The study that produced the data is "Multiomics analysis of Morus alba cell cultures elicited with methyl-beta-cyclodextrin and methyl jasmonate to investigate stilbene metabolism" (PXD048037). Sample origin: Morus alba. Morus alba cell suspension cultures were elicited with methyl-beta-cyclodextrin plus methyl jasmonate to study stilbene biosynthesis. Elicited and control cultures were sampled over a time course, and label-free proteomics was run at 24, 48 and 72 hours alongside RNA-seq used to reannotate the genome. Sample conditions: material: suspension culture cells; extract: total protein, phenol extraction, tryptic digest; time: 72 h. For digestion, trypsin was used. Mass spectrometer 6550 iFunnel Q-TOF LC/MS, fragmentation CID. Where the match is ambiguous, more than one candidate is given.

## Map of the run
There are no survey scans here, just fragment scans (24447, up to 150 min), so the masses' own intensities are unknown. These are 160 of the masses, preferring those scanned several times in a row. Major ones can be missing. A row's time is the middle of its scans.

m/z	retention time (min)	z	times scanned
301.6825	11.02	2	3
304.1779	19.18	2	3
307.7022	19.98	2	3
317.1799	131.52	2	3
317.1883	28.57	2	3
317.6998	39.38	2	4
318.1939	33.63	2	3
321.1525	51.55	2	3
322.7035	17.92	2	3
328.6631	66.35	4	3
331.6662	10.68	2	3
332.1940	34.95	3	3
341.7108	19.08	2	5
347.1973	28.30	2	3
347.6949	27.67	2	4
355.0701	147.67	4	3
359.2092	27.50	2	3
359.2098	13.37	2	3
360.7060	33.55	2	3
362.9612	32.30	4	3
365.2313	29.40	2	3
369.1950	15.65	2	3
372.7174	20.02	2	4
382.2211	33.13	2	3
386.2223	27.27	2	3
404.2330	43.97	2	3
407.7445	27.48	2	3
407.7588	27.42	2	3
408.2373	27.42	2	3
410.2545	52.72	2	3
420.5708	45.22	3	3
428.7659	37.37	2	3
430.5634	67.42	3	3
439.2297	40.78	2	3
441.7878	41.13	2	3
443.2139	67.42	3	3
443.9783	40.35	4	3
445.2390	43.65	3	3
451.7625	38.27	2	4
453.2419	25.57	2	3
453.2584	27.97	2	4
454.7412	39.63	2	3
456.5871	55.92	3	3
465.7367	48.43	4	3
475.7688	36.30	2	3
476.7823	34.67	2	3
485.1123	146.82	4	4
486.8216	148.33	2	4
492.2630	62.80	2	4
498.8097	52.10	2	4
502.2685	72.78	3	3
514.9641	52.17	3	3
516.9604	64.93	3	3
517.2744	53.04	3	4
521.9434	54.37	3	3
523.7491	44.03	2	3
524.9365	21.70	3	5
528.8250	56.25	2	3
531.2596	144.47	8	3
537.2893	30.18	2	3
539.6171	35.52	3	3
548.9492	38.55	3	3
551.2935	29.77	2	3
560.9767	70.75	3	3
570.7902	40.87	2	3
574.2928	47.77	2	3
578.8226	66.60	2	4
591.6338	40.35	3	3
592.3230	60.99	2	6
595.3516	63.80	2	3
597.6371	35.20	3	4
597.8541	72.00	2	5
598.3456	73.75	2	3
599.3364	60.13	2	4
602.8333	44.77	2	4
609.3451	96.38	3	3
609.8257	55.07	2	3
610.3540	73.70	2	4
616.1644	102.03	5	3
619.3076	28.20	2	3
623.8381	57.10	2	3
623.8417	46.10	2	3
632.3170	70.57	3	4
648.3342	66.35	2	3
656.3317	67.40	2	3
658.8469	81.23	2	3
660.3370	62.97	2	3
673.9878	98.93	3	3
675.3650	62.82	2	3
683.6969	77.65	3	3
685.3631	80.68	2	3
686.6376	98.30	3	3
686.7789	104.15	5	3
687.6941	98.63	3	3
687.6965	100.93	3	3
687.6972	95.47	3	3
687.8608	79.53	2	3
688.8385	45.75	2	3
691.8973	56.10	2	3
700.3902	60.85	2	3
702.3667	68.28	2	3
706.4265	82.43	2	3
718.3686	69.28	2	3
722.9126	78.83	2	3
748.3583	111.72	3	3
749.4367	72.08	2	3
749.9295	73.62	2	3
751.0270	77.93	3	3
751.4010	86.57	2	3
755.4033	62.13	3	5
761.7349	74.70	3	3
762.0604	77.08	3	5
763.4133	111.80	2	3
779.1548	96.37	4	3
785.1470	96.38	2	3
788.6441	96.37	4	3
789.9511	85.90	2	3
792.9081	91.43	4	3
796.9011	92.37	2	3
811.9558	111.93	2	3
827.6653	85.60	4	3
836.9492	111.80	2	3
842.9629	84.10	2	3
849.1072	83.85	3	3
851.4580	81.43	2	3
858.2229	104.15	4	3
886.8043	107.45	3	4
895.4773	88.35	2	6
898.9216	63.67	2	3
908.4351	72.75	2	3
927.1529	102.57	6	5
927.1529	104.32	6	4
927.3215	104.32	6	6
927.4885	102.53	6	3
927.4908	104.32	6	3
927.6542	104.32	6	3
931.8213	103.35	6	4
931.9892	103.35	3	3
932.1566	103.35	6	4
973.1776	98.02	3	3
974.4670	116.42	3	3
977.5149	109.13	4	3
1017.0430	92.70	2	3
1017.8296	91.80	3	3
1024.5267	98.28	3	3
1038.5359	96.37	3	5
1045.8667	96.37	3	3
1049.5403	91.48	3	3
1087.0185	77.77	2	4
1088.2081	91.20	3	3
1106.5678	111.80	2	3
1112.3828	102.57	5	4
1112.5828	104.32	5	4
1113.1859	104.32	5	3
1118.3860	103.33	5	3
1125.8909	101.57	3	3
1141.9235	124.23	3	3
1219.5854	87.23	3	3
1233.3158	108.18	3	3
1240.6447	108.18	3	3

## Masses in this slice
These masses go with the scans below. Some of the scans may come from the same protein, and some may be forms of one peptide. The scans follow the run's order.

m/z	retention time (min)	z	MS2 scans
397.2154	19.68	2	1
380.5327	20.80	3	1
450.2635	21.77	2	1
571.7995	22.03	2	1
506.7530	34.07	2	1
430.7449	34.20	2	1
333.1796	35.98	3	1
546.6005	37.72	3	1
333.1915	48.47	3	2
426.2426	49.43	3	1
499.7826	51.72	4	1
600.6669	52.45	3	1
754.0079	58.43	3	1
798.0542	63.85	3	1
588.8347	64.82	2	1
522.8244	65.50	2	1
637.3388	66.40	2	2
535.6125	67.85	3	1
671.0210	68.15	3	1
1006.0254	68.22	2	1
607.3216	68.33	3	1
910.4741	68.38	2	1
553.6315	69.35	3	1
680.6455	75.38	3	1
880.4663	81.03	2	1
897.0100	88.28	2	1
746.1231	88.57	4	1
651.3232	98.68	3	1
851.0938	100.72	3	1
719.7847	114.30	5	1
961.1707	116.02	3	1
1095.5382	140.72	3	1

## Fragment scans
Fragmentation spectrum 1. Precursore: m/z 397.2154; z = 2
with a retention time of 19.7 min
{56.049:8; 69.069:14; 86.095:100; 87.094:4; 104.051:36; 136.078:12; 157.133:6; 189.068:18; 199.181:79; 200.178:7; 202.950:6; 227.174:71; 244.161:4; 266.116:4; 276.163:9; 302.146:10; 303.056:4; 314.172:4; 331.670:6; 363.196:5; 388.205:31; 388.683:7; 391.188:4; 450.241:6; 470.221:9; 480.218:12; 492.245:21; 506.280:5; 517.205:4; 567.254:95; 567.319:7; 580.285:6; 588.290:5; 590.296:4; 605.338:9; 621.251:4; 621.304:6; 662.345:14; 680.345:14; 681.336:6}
Ions assigned:
480.22 → y_4
567.25 → y_5
680.35 → y_6
227.17 → b_2
331.67 → y_6-H2O++
199.18 → a_2
388.21 → parent-H2O++
86.10 → imm. L/I
104.05 → imm. M
Candidates:
1. ILSSMSR (prob. 75%)
From: inorganic diphosphatase (L484_008915, W9RSX5, Morus notabilis), if the peptide is right

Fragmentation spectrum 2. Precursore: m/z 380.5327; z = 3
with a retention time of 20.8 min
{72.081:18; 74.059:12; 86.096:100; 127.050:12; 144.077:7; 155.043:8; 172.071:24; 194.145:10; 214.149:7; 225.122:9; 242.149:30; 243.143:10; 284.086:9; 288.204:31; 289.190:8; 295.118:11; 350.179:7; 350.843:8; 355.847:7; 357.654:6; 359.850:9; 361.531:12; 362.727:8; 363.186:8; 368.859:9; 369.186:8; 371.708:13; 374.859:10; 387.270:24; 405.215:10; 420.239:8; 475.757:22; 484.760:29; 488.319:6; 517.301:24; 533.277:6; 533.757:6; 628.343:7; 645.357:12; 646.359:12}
Ions assigned:
288.20 → y_2
387.27 → y_3
488.32 → y_4
362.73 → y_6++
420.24 → y_7++
484.76 → y_8++
172.07 → b_2
475.76 → y_8-H2O++
155.04 → b_2-NH3
284.09 → b_3-NH3
144.08 → a_2
374.86 → parent-NH3+++
72.08 → imm. V
74.06 → imm. T
86.10 → imm. L/I
Candidates:
1. GNEDHVTVIR (prob. 99%)
From: a variant or close relative of 14-3-3 protein 4 (L484_008661, W9RXJ7, Morus notabilis)

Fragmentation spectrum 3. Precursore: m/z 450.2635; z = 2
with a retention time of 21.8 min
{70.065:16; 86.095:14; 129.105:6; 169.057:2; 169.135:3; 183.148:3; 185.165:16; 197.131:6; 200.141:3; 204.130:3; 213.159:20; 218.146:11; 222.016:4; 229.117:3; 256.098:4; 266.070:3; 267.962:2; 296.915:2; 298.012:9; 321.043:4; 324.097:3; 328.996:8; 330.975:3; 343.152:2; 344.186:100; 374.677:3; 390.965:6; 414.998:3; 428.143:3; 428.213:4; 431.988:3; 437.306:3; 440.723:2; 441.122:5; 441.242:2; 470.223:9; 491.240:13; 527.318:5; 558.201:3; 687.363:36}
Ions assigned:
218.15 → y_2
491.24 → y_5
687.36 → y_7
344.19 → y_7++
213.16 → b_2
185.17 → a_2
470.22 → internal PVGTD
70.07 → imm. P
86.10 → imm. L/I
Candidates:
1. IVPVGTDAK (prob. 90%)
From: Glycine cleavage system P protein (L484_019506, W9RBP3, Morus notabilis)

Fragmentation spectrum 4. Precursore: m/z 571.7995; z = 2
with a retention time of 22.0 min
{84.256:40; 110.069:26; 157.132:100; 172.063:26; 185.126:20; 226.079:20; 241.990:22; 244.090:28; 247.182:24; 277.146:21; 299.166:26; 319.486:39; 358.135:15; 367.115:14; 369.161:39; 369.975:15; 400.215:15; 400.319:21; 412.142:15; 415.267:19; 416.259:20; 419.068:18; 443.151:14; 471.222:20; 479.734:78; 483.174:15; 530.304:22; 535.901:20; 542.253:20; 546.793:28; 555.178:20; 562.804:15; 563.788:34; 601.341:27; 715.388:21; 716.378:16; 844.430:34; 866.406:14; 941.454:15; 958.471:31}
Ions assigned: no ion series assigned
Candidates: unknown

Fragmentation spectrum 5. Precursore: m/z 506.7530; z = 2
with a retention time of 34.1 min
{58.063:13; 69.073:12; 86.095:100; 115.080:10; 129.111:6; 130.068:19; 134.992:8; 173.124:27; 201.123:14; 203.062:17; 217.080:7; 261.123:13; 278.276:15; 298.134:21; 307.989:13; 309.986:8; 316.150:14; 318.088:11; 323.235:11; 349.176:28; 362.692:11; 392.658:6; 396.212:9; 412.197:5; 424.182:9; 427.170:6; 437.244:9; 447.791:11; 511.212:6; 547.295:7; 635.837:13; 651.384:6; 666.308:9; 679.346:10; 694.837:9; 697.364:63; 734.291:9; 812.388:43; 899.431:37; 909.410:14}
Ions assigned:
437.24 → y_3
697.36 → y_5
812.39 → y_6
899.43 → y_7
201.12 → b_2
316.15 → b_3
261.12 → internal PY
424.18 → internal PYY
86.10 → imm. L/I
Candidates:
1. ISDPYYVR (prob. 85%)
From: 2-isopropylmalate synthase (L484_024708, W9R4M5, Morus notabilis)

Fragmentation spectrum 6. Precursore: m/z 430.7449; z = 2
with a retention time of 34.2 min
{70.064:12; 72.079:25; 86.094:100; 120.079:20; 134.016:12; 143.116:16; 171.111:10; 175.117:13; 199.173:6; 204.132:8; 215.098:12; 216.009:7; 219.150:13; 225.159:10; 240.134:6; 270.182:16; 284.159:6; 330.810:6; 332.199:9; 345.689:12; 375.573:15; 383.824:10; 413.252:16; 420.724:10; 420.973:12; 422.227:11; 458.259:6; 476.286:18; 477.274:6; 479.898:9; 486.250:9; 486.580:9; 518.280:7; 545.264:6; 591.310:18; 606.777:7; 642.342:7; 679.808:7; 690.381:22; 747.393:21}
Ions assigned:
175.12 → y_1
476.29 → y_4
591.31 → y_5
690.38 → y_6
345.69 → y_6++
747.39 → y_7
171.11 → b_2
270.18 → b_3
486.25 → b_5
143.12 → a_2
458.26 → a_5
422.23 → parent-NH3++
72.08 → imm. V
86.09 → imm. L/I
Candidates:
1. IGVDTSLR (prob. 99%)
From: RuvB-like helicase (L484_013017, W9RVL3, Morus notabilis)

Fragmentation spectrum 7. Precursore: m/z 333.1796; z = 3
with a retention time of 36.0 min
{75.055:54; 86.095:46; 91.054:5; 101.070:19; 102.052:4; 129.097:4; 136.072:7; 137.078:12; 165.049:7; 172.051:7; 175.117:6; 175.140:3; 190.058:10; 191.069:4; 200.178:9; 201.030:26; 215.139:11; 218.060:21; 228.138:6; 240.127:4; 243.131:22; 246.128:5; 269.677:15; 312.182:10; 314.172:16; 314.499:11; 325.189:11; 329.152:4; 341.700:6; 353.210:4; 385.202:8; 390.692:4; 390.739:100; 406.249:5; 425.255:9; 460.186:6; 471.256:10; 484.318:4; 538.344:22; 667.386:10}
Ions assigned:
175.12 → y_1
312.18 → y_2
425.26 → y_3
538.34 → y_4
269.68 → y_4++
667.39 → y_5
390.74 → y_6++
314.17 → y_7+++
218.06 → b_2
460.19 → b_4
325.19 → y_5-H2O++
215.14 → internal IE-CO
243.13 → internal IE
86.10 → imm. L/I
Candidates:
1. GC[+57.0215]IELLHR (prob. 99%)
From: Bifunctional protein FolD (L484_006559, W9RX84, Morus notabilis)

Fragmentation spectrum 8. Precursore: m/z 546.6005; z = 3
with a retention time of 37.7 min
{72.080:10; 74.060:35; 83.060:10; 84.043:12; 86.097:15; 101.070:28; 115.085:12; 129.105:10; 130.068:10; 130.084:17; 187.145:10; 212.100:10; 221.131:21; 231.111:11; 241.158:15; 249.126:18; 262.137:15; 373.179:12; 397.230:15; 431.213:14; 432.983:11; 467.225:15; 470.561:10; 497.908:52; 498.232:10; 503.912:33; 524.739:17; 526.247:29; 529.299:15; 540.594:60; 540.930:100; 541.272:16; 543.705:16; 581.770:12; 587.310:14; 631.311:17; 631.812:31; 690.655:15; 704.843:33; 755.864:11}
Ions assigned:
74.06 → y_1++
262.14 → y_2
587.31 → y_5
631.31 → y_11++
704.84 → y_12++
503.91 → y_13+++
526.25 → b_10++
373.18 → y_3-H2O
212.10 → b_3-H2O
101.07 → a_2
540.59 → parent-H2O+++
540.93 → parent-NH3+++
72.08 → imm. V
84.04 → imm. E-H2O
86.10 → imm. L/I
Candidates:
1. GATFTIDC[+57.0215]GKPVEDK (prob. 90%)
From: Large ribosomal subunit protein eL22 (L484_000548, W9QTY3, Morus notabilis)

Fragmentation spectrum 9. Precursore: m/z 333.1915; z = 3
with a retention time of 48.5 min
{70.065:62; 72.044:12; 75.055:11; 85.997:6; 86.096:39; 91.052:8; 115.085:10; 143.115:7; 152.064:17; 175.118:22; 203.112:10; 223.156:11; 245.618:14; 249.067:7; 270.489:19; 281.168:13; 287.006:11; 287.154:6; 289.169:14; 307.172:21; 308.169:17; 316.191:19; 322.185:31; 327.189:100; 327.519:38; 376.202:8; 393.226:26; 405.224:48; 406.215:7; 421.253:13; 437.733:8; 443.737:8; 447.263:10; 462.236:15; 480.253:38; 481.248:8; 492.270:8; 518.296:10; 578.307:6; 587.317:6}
Ions assigned:
175.12 → y_1
322.19 → y_2
393.23 → y_3
480.25 → y_4
308.17 → b_3
421.25 → b_4
405.22 → y_7-H2O++
143.12 → a_2
70.07 → imm. P
86.10 → imm. L/I
Candidates:
1. GIHIPSAFR (prob. 99%)
From: Peptidase C14 caspase domain-containing protein (L484_019225, W9QR00, Morus notabilis)

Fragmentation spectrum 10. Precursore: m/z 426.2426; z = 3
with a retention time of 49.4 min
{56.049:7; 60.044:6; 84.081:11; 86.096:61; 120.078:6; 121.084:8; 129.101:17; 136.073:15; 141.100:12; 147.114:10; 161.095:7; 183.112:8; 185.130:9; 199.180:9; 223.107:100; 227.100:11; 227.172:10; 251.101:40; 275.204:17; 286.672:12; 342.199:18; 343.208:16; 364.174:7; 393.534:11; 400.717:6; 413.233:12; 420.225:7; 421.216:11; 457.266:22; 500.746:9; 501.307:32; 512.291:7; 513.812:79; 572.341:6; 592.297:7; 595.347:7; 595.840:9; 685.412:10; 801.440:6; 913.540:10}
Ions assigned:
147.11 → y_1
275.20 → y_2
501.31 → y_4
572.34 → y_5
286.67 → y_5++
685.41 → y_6
913.54 → y_8
457.27 → y_8++
513.81 → y_9++
595.35 → y_10++
251.10 → b_2
592.30 → b_5
129.10 → y_1-H2O
60.04 → a_1
223.11 → a_2
185.13 → internal IA
342.20 → internal ILD
84.08 → imm. K-NH3
86.10 → imm. L/I
136.07 → imm. Y
Candidates:
1. SYILDIAPEKK (prob. 99%)
From: Aspartic proteinase nepenthesin-1 (L484_019203, W9QQY3, Morus notabilis)

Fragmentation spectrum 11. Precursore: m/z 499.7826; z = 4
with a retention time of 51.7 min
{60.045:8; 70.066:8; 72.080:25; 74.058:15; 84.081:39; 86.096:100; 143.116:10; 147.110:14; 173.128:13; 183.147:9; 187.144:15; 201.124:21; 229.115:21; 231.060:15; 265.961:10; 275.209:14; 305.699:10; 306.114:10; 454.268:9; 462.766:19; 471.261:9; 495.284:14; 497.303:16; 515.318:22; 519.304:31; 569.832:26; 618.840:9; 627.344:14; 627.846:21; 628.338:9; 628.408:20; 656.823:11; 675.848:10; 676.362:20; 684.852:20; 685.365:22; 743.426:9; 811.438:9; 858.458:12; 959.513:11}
Ions assigned:
147.11 → y_1
275.21 → y_2
811.44 → y_8
462.77 → y_9++
519.30 → y_10++
569.83 → y_11++
627.34 → y_12++
684.85 → y_13++
515.32 → b_5
628.41 → b_6
743.43 → b_7
858.46 → b_8
959.51 → b_9
618.84 → y_12-NH3++
675.85 → y_13-H2O++
497.30 → b_5-H2O
305.70 → b_6-H2O++
495.28 → parent-H2O++++
173.13 → internal VT-CO
201.12 → internal VT
231.06 → internal DD
60.05 → imm. S
72.08 → imm. V
84.08 → imm. K-NH3
86.10 → imm. L/I
627.85 → y_12++ 13C
Candidates:
1. KVTVSLDDTIILHGGGDKK (prob. 99%)
From: Chaperonin CPN60-like 2 (L484_005105, W9SI39, Morus notabilis)

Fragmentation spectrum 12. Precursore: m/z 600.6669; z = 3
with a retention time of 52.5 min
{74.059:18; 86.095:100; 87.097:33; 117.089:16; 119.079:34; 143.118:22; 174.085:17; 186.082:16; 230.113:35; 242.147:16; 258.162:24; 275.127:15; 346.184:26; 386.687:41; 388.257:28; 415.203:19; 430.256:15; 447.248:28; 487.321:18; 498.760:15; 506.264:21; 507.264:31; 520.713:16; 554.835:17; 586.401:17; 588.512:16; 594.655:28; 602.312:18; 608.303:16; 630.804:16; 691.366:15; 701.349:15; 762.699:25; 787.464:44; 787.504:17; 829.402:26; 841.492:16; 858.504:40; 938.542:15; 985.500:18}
Ions assigned:
74.06 → y_1++
388.26 → y_3
487.32 → y_4
586.40 → y_5
787.46 → y_7
858.50 → y_8
230.11 → b_2
701.35 → b_6
829.40 → b_8
841.49 → y_8-NH3
594.66 → parent-H2O+++
242.15 → internal IQ
86.10 → imm. L/I
Candidates:
1. TQTIEQAGLANSVVIQK (prob. 99%)
From: UBA and UBX domain-containing protein (L484_014152, W9RY20, Morus notabilis)

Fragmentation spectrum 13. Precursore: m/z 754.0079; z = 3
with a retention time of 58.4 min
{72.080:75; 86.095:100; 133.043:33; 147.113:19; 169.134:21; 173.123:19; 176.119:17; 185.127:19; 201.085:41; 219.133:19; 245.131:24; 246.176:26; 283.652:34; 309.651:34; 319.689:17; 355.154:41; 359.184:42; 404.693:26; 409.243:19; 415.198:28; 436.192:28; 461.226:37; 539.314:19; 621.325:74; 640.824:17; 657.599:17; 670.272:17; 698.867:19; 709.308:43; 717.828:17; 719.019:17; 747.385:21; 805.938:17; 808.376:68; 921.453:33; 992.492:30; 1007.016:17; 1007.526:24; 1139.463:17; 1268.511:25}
Ions assigned:
147.11 → y_1
409.24 → y_3
621.33 → y_5
1139.46 → y_9
1268.51 → y_10
670.27 → y_11++
436.19 → b_4
709.31 → b_6
355.15 → b_6++
808.38 → b_7
404.69 → b_7++
921.45 → b_8
461.23 → b_8++
992.49 → b_9
185.13 → internal LA
201.09 → internal AE
72.08 → imm. V
86.10 → imm. L/I
133.04 → imm. C(cam)
Candidates:
1. [+27.9949]-HAAQLC[+57.0215]VLAEDC[+57.0215]DQPDYVK (prob. 70%)
From: 40S ribosomal protein S12 (L484_013506, W9R0I8, Morus notabilis), if the peptide is right

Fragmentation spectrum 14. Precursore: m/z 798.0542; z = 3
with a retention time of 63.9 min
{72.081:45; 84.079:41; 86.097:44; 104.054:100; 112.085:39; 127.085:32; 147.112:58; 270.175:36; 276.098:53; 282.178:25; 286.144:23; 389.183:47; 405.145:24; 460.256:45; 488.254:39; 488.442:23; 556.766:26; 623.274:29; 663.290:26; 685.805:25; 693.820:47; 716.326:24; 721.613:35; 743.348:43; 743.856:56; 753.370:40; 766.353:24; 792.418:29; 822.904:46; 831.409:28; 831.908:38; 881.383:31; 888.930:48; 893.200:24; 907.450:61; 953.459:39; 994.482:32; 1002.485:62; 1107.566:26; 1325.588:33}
Ions assigned:
147.11 → y_1
792.42 → y_7
907.45 → y_8
831.41 → y_15++
888.93 → y_16++
1002.49 → y_18++
276.10 → b_3
389.18 → b_4
488.25 → b_5
693.82 → b_13++
743.35 → b_14++
822.90 → y_15-NH3++
460.26 → a_5
72.08 → imm. V
84.08 → imm. K-NH3
86.10 → imm. L/I
104.05 → imm. M
743.86 → b_14++ 13C
831.91 → y_15++ 13C
Candidates:
1. SGMLVQDPSKDNNVDAIFDQAK (prob. 90%)
From: UBA and UBX domain-containing protein (L484_014152, W9RY20, Morus notabilis)

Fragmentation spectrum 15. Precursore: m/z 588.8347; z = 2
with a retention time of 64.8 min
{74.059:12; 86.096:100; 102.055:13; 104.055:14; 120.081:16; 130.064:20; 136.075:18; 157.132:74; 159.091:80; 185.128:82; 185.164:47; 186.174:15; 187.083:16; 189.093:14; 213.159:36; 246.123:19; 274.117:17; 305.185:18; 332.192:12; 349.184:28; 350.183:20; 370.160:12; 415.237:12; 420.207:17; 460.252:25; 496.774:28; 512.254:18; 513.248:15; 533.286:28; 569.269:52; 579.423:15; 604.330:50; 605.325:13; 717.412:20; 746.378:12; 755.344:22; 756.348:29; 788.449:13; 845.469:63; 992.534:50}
Ions assigned:
305.19 → y_3
420.21 → y_4
533.29 → y_5
604.33 → y_6
717.41 → y_7
788.45 → y_8
845.47 → y_9
992.53 → y_10
496.77 → y_10++
185.13 → b_2
332.19 → b_3
460.25 → b_5
157.13 → a_2
74.06 → imm. T
86.10 → imm. L/I
120.08 → imm. F
Candidates:
1. AIFGAIALDTGK (prob. 99%)
From: Ribonuclease 3 (L484_002122, W9S4W8, Morus notabilis)

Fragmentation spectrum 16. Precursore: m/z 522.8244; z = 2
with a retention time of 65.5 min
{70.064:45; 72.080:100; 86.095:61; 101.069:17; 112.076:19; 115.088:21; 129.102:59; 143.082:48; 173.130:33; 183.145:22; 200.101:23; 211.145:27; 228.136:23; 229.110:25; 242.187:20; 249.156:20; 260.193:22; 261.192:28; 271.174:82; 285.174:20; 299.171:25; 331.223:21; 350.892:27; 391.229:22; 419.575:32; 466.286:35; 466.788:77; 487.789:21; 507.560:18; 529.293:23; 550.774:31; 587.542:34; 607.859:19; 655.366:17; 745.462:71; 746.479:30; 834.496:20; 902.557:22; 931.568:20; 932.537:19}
Ions assigned:
260.19 → y_2
745.46 → y_6
143.08 → b_2
200.10 → b_3
299.17 → b_4
129.10 → y_1-H2O
242.19 → y_2-H2O
115.09 → a_2
271.17 → a_4
228.14 → internal AGV
72.08 → imm. V
86.10 → imm. L/I
101.07 → imm. Q
Candidates:
1. AAGVILQMIK with an M+1 precursor (prob. 45%)
From: RuvB-like helicase (L484_013017, W9RVL3, Morus notabilis), if the peptide is right

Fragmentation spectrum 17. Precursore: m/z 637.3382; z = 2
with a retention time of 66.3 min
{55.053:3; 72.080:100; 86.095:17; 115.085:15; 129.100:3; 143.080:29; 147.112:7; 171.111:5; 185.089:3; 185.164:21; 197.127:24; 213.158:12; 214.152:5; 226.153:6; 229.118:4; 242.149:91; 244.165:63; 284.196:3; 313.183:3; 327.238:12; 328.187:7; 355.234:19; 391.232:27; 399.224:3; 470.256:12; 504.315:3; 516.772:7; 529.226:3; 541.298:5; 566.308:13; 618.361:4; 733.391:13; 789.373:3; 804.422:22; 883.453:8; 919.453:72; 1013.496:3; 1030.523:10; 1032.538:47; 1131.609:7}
Ions assigned:
147.11 → y_1
244.17 → y_2
470.26 → y_4
1030.52 → y_9
242.15 → b_2
129.10 → y_1-H2O
226.15 → y_2-H2O
566.31 → y_5-NH3
883.45 → y_8-H2O
1013.50 → y_9-NH3
214.15 → a_2
86.10 → imm. L/I
Candidates:
1. LQEGFNLPEPK with an M+2 precursor (prob. 60%)
From: a variant or close relative of 11S seed storage protein (L484_010853, W9SME0, Morus notabilis), if the peptide is right

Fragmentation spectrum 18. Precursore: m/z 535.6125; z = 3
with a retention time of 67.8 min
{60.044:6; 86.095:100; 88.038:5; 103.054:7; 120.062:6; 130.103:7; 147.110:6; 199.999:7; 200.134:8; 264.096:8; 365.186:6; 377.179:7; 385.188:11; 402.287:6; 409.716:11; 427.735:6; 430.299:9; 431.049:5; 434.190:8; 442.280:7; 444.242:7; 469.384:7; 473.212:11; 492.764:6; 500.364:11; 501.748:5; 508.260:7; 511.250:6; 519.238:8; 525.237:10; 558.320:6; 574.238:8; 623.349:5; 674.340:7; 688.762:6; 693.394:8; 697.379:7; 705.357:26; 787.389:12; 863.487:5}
Ions assigned:
430.30 → y_4
705.36 → y_6
787.39 → b_7
501.75 → y_9-NH3++
60.04 → imm. S
86.10 → imm. L/I
Candidates:
1. IETELSNIC[+57.0215]DGILK (prob. 60%)
From: a variant or close relative of 14-3-3 protein 4 (L484_008661, W9RXJ7, Morus notabilis), if the peptide is right

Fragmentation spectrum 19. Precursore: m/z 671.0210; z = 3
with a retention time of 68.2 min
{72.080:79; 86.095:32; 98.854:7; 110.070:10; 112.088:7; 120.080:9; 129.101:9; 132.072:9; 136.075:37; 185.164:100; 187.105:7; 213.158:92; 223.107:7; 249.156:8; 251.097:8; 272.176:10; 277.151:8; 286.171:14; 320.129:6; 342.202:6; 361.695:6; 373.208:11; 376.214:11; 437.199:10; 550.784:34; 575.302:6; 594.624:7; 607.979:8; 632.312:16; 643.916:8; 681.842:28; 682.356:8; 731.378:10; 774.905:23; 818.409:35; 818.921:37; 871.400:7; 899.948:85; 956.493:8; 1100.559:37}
Ions assigned:
272.18 → y_2
1100.56 → y_9
550.78 → y_9++
632.31 → y_10++
681.84 → y_11++
731.38 → y_12++
774.91 → y_13++
818.41 → y_14++
899.95 → y_15++
956.49 → y_16++
213.16 → b_2
185.16 → a_2
187.11 → internal SV
249.16 → internal LY-CO
277.15 → internal LY
373.21 → internal SSVV
437.20 → internal YSSV
72.08 → imm. V
86.10 → imm. L/I
110.07 → imm. H
120.08 → imm. F
136.08 → imm. Y
Candidates:
1. VLYSSVVYPHNYGFIPR (prob. 99%)
From: inorganic diphosphatase (L484_008915, W9RSX5, Morus notabilis)

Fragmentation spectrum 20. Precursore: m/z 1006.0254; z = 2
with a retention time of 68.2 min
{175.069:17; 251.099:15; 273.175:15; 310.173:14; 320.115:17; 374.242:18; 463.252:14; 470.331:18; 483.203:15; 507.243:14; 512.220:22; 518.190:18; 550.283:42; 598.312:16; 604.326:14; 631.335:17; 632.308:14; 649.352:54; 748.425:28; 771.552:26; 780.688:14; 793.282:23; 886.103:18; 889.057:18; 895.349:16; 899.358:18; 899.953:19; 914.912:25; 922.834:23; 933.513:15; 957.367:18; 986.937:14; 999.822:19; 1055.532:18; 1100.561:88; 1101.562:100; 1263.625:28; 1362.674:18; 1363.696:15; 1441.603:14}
Same neutral mass as scan 19, at another charge and at about the same time. Recurring here: that scan's y_9, y_10++ and y_15++.
Ions assigned:
1100.56 → y_9
1263.63 → y_10
632.31 → y_10++
1362.67 → y_11
899.95 → y_15++
463.25 → b_4
550.28 → b_5
649.35 → b_6
748.43 → b_7
631.34 → b_6-H2O
512.22 → internal YPHN
1101.56 → y_9 13C
Candidates:
1. VLYSSVVYPHNYGFIPR (prob. 90%)
From: inorganic diphosphatase (L484_008915, W9RSX5, Morus notabilis)

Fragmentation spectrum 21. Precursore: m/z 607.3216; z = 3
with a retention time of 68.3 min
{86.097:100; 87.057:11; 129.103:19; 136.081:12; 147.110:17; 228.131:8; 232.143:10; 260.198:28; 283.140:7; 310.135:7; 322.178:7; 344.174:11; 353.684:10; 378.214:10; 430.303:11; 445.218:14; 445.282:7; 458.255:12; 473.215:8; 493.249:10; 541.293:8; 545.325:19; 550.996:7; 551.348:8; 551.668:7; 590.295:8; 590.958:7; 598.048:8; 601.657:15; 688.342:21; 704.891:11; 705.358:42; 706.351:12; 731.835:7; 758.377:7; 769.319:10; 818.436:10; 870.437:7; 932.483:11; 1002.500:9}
Ions assigned:
147.11 → y_1
260.20 → y_2
430.30 → y_4
545.33 → y_5
705.36 → y_6
818.44 → y_7
932.48 → y_8
458.26 → b_4
688.34 → b_6
1002.50 → b_9
344.17 → y_6-H2O++
541.29 → b_5-H2O
870.44 → b_8-H2O
493.25 → b_9-NH3++
601.66 → parent-NH3+++
228.13 → internal NI
86.10 → imm. L/I
Candidates:
1. SKIETELSNIC[+57.0215]DGILK (prob. 99%)
From: a variant or close relative of 14-3-3 protein 4 (L484_008661, W9RXJ7, Morus notabilis)

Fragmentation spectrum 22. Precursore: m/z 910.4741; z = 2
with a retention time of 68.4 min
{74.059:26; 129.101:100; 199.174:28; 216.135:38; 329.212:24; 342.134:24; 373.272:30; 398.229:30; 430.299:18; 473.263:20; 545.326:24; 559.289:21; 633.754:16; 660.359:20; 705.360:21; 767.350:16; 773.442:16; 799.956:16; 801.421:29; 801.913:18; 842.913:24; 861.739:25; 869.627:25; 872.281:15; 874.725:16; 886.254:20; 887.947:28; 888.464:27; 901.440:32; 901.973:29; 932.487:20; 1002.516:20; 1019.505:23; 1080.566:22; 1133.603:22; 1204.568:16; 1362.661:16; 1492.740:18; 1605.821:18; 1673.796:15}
The same neutral mass as scan 21, at another charge and at about the same time. The peaks in common include that scan's b_9, y_4, y_5, y_6 and y_8.
Ions assigned:
430.30 → y_4
545.33 → y_5
705.36 → y_6
932.49 → y_8
1019.51 → y_9
216.14 → b_2
329.21 → b_3
801.42 → b_7
888.46 → b_8
1002.52 → b_9
129.10 → y_1-H2O
773.44 → a_7
901.97 → parent-NH3++
74.06 → imm. T
Candidates:
1. SKIETELSNIC[+57.0215]DGILK (prob. 99%)
From: a variant or close relative of 14-3-3 protein 4 (L484_008661, W9RXJ7, Morus notabilis)

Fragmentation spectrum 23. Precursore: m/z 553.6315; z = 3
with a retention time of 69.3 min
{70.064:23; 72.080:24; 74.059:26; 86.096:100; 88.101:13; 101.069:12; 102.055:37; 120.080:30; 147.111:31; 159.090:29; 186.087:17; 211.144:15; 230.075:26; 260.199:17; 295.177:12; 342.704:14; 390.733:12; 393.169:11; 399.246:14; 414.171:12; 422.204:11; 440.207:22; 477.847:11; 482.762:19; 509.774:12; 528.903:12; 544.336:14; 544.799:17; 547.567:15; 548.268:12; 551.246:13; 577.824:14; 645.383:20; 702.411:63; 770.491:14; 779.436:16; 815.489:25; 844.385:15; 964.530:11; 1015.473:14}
Ions assigned:
147.11 → y_1
74.06 → y_1++
260.20 → y_2
544.34 → y_5
645.38 → y_6
702.41 → y_7
815.49 → y_8
230.08 → b_2
440.21 → b_4
844.39 → b_7
342.70 → y_7-H2O++
399.25 → y_8-H2O++
422.20 → b_4-H2O
551.25 → b_5-NH3
186.09 → internal GQ
70.06 → imm. P
72.08 → imm. V
86.10 → imm. L/I
101.07 → imm. Q
102.06 → imm. E
120.08 → imm. F
Candidates:
1. NDPIQFELGTGQVIK (prob. 99%)
From: peptidylprolyl isomerase (L484_015820, W9RP68, Morus notabilis)

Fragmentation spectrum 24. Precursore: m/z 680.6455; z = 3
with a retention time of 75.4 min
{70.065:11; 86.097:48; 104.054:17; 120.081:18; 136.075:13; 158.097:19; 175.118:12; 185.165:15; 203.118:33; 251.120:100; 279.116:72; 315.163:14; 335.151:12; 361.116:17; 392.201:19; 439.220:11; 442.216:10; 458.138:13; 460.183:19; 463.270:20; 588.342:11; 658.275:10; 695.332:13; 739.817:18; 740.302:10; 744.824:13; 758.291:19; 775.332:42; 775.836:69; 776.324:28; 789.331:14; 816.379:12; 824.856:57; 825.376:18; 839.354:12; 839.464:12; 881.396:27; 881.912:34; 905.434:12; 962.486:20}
Ions assigned:
175.12 → y_1
335.15 → y_2
789.33 → y_5
739.82 → y_12++
775.33 → y_13++
824.86 → y_14++
881.40 → y_15++
279.12 → b_2
392.20 → b_3
251.12 → a_2
86.10 → imm. L/I
104.05 → imm. M
120.08 → imm. F
775.84 → y_13++ 13C
Candidates:
1. FMLVADTGSDLTWMHC[+57.0215]R (prob. 90%)
From: Aspartic proteinase nepenthesin-1 (L484_019203, W9QQY3, Morus notabilis)

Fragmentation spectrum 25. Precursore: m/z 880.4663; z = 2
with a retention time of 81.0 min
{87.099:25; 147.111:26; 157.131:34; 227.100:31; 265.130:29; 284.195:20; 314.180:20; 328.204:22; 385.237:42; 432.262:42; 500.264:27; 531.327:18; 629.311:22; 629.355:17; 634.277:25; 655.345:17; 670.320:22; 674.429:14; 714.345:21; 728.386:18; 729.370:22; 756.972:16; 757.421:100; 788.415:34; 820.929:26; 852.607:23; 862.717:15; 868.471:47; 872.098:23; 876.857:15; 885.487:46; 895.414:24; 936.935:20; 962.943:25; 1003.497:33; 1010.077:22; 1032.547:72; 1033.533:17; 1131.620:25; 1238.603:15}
Ions assigned:
147.11 → y_1
432.26 → y_3
531.33 → y_4
757.42 → y_6
885.49 → y_7
1032.55 → y_8
1131.62 → y_9
788.42 → y_13++
284.20 → b_3
500.26 → b_5
629.31 → b_6
728.39 → b_7
1003.50 → b_9
868.47 → y_7-NH3
157.13 → a_2
227.10 → internal PE
Candidates:
1. ALVTDEVFQPEVVWK (prob. 99%)
From: 2-isopropylmalate synthase (L484_024708, W9R4M5, Morus notabilis)

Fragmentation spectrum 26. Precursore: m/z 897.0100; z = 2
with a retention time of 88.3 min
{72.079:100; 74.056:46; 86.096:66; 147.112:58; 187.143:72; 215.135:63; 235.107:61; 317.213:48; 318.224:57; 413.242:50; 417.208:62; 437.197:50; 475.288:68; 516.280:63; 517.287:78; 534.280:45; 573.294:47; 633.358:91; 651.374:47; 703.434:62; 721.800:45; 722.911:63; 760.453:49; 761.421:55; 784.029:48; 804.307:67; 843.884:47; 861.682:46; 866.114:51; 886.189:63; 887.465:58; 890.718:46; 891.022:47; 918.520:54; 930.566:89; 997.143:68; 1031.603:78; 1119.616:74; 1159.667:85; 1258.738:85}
Ions assigned:
147.11 → y_1
317.21 → y_3
703.43 → y_7
760.45 → y_8
930.57 → y_10
1031.60 → y_11
1159.67 → y_13
1258.74 → y_14
722.91 → y_16++
235.11 → b_2
633.36 → b_6
761.42 → b_8
417.21 → b_4-H2O
516.28 → b_5-H2O
72.08 → imm. V
86.10 → imm. L/I
517.29 → b_5-H2O 13C
Candidates:
1. FSLSVVGATGLGLTATGLK with an M+1 precursor (prob. 90%)
From: Mitochondrial outer membrane protein porin 4 (L484_001184, W9T279, Morus notabilis)

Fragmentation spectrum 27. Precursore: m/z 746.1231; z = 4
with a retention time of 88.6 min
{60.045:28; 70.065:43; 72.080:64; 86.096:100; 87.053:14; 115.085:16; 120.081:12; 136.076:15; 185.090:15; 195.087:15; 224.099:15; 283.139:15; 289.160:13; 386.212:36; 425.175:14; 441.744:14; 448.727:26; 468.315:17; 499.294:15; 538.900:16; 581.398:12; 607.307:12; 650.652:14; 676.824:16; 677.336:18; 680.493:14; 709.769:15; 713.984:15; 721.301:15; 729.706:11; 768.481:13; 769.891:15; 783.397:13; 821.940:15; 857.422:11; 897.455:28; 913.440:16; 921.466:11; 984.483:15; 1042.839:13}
Ions assigned:
289.16 → y_3
386.21 → y_4
499.29 → y_5
195.09 → b_2
60.05 → imm. S
70.07 → imm. P
72.08 → imm. V
86.10 → imm. L/I
120.08 → imm. F
136.08 → imm. Y
Candidates:
1. GHNFVLNATFDDIEFSKYDGLVIPGGR (prob. 60%)
From: Intracellular protease 1 (L484_006467, W9S280, Morus notabilis), if the peptide is right

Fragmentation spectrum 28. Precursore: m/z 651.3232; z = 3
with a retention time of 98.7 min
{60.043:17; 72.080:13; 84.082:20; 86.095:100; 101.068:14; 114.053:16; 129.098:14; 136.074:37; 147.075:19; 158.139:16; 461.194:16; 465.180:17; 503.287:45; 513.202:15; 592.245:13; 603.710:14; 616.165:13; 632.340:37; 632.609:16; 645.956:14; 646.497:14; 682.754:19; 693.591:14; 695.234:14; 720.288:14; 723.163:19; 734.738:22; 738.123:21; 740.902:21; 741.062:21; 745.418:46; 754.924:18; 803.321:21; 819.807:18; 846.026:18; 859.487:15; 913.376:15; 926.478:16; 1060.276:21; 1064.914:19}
Ions assigned:
147.08 → y_1
503.29 → y_4
632.34 → y_5
745.42 → y_6
592.25 → b_5-H2O
913.38 → b_8-H2O
86.10 → imm. L/I
136.07 → imm. Y
Candidates:
1. YSMDLYASYIIESLRQ (prob. 90%)
From: a variant or close relative of inorganic diphosphatase (L484_008915, W9RSX5, Morus notabilis)

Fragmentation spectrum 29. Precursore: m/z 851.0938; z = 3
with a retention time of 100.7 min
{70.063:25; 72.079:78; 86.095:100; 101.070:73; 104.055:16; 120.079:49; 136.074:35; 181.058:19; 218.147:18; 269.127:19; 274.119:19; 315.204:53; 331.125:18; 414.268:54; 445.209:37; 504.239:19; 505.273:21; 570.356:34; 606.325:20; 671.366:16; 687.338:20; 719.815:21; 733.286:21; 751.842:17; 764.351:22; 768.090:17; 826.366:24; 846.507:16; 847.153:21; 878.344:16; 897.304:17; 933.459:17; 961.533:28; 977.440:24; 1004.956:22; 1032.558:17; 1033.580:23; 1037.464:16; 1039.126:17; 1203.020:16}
Ions assigned:
218.15 → y_2
315.20 → y_3
414.27 → y_4
570.36 → y_6
846.51 → y_8
961.53 → y_9
1032.56 → y_10
274.12 → b_2
977.44 → b_8
70.06 → imm. P
72.08 → imm. V
86.10 → imm. L/I
101.07 → imm. Q
120.08 → imm. F
136.07 → imm. Y
Candidates:
1. WSFDDVQVNDISLADYIGVVPAK (prob. 90%)
From: 40S ribosomal protein S5 (L484_012437, W9RQK6, Morus notabilis)

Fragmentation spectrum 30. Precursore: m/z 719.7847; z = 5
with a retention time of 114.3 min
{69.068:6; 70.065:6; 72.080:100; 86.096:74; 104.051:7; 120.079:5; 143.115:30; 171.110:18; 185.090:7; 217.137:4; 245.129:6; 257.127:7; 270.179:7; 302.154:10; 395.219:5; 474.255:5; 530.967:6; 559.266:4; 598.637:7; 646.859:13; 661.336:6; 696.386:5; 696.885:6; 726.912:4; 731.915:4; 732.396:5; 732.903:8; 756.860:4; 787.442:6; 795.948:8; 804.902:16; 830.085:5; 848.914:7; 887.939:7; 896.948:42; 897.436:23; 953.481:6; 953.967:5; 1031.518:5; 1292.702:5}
Ions assigned:
787.44 → y_7
804.90 → y_14++
896.95 → y_16++
953.48 → y_17++
1031.52 → y_19++
171.11 → b_2
302.15 → b_3
1292.70 → b_13
646.86 → b_13++
696.39 → b_14++
731.92 → b_15++
795.95 → b_17++
887.94 → y_16-H2O++
143.12 → a_2
245.13 → internal PF
70.07 → imm. P
72.08 → imm. V
86.10 → imm. L/I
104.05 → imm. M
120.08 → imm. F
696.89 → b_14++ 13C
Candidates:
1. AVMLADIAHISGLVAAGVIPSPFEYADVVTTTTHK (prob. 90%)
From: Serine hydroxymethyltransferase (L484_025550, W9RZN3, Morus notabilis)

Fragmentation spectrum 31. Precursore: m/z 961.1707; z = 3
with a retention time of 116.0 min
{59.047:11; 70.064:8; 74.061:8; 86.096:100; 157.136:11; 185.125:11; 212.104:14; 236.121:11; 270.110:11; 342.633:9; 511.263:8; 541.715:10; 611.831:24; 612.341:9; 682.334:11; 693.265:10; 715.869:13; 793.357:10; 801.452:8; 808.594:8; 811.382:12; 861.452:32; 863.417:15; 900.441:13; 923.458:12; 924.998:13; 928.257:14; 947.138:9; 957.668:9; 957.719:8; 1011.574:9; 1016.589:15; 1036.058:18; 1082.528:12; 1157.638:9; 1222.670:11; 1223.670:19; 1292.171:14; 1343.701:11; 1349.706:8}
Ions assigned:
801.45 → y_7
1011.57 → y_9
1222.67 → y_11
611.83 → y_11++
1036.06 → y_18++
861.45 → y_23+++
185.13 → b_2
682.33 → b_7
811.38 → b_8
793.36 → b_8-H2O
157.14 → a_2
212.10 → internal PN
270.11 → internal PDG
70.06 → imm. P
74.06 → imm. T
86.10 → imm. L/I
Candidates:
1. IADPDGLEWFSIITTPNPIFTHLAGR (prob. 60%)
From: 11S seed storage protein (L484_010853, W9SME0, Morus notabilis), if the peptide is right

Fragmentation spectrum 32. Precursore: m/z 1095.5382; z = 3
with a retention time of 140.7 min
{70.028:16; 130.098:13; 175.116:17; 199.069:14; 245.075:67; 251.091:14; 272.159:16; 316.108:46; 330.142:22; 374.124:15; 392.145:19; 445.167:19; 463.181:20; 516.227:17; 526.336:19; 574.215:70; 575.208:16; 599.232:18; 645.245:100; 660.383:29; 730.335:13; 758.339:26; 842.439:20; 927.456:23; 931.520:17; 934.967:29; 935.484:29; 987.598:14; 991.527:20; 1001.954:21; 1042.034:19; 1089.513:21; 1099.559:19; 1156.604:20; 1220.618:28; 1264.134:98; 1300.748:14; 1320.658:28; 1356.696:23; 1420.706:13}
Ions assigned:
175.12 → y_1
660.38 → y_5
987.60 → y_8
934.97 → y_16++
991.53 → y_17++
1042.03 → y_18++
1099.56 → y_19++
1220.62 → y_21++
1264.13 → y_22++
1320.66 → y_23++
1420.71 → y_25++
330.14 → b_3
445.17 → b_4
574.22 → b_5
645.25 → b_6
758.34 → b_7
1300.75 → y_11-NH3
730.34 → a_7
1089.51 → parent-H2O+++
245.08 → internal DE
272.16 → internal AIS
392.15 → internal FDE
463.18 → internal AFDE
Candidates:
1. [-17.0265]-QAFDEAISELDTLGEDSYKDSTLIMQLLR (prob. 90%)
From: 14-3-3 protein 4 (L484_008661, W9RXJ7, Morus notabilis)

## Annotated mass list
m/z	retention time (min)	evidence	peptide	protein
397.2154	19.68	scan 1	ILSSMSR (uncertain)	inorganic diphosphatase (W9RSX5), if the peptide is right
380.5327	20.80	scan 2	GNEDHVTVIR	a variant or close relative of 14-3-3 protein 4 (W9RXJ7)
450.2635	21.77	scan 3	IVPVGTDAK	Glycine cleavage system P protein (W9RBP3)
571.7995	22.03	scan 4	unassigned	-
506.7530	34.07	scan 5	ISDPYYVR	2-isopropylmalate synthase (W9R4M5)
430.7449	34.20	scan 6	IGVDTSLR	RuvB-like helicase (W9RVL3)
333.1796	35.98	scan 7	GC[+57.0215]IELLHR	Bifunctional protein FolD (W9RX84)
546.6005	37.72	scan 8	GATFTIDC[+57.0215]GKPVEDK	Large ribosomal subunit protein eL22 (W9QTY3)
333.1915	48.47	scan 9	GIHIPSAFR	Peptidase C14 caspase domain-containing protein (W9QR00)
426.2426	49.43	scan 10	SYILDIAPEKK	Aspartic proteinase nepenthesin-1 (W9QQY3)
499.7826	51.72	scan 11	KVTVSLDDTIILHGGGDKK	Chaperonin CPN60-like 2 (W9SI39)
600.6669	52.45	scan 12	TQTIEQAGLANSVVIQK	UBA and UBX domain-containing protein (W9RY20)
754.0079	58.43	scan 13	[+27.9949]-HAAQLC[+57.0215]VLAEDC[+57.0215]DQPDYVK (uncertain)	40S ribosomal protein S12 (W9R0I8), if the peptide is right
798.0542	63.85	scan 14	SGMLVQDPSKDNNVDAIFDQAK	UBA and UBX domain-containing protein (W9RY20)
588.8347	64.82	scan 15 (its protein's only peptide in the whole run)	AIFGAIALDTGK	Ribonuclease 3 (W9S4W8) (rests on one peptide)
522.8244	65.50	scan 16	AAGVILQMIK with an M+1 precursor (only a guess)	RuvB-like helicase (W9RVL3), if the peptide is right
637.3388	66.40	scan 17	LQEGFNLPEPK with an M+2 precursor (uncertain)	a variant or close relative of 11S seed storage protein (W9SME0), if the peptide is right
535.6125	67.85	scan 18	IETELSNIC[+57.0215]DGILK (uncertain)	a variant or close relative of 14-3-3 protein 4 (W9RXJ7), if the peptide is right
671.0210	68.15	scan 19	VLYSSVVYPHNYGFIPR	inorganic diphosphatase (W9RSX5)
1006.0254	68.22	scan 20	VLYSSVVYPHNYGFIPR	inorganic diphosphatase (W9RSX5)
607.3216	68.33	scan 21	SKIETELSNIC[+57.0215]DGILK	a variant or close relative of 14-3-3 protein 4 (W9RXJ7)
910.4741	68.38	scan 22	SKIETELSNIC[+57.0215]DGILK	a variant or close relative of 14-3-3 protein 4 (W9RXJ7)
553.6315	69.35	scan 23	NDPIQFELGTGQVIK	peptidylprolyl isomerase (W9RP68)
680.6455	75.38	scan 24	FMLVADTGSDLTWMHC[+57.0215]R	Aspartic proteinase nepenthesin-1 (W9QQY3)
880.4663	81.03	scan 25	ALVTDEVFQPEVVWK	2-isopropylmalate synthase (W9R4M5)
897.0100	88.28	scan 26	FSLSVVGATGLGLTATGLK with an M+1 precursor	Mitochondrial outer membrane protein porin 4 (W9T279)
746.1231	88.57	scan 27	GHNFVLNATFDDIEFSKYDGLVIPGGR (uncertain)	Intracellular protease 1 (W9S280), if the peptide is right
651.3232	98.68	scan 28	YSMDLYASYIIESLRQ	a variant or close relative of inorganic diphosphatase (W9RSX5)
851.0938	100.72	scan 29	WSFDDVQVNDISLADYIGVVPAK	40S ribosomal protein S5 (W9RQK6)
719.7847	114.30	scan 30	AVMLADIAHISGLVAAGVIPSPFEYADVVTTTTHK	Serine hydroxymethyltransferase (W9RZN3)
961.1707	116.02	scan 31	IADPDGLEWFSIITTPNPIFTHLAGR (uncertain)	11S seed storage protein (W9SME0), if the peptide is right
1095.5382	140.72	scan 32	[-17.0265]-QAFDEAISELDTLGEDSYKDSTLIMQLLR	14-3-3 protein 4 (W9RXJ7)

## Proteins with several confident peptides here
- Scans 2, 21, 22 and 32: 3 peptides of 14-3-3 protein 4 (L484_008661, W9RXJ7, Morus notabilis) or of its close relatives. Scan 18 may belong here too.
- Scans 5 and 25: 2 peptides of 2-isopropylmalate synthase (L484_024708, W9R4M5, Morus notabilis). These scans cover residues 89-96 and 481-495 of its 637 residues.
- Scans 10 and 24: 2 peptides of Aspartic proteinase nepenthesin-1 (L484_019203, W9QQY3, Morus notabilis). These scans cover residues 109-125 and 412-422 of its 464 residues.
- Scans 12 and 14: 2 peptides of UBA and UBX domain-containing protein (L484_014152, W9RY20, Morus notabilis). These scans cover residues 49-70 and 280-296 of its 297 residues.
- Scans 19, 20 and 28: 2 peptides of inorganic diphosphatase (L484_008915, W9RSX5, Morus notabilis) or of its close relatives. Scan 1 may belong here too.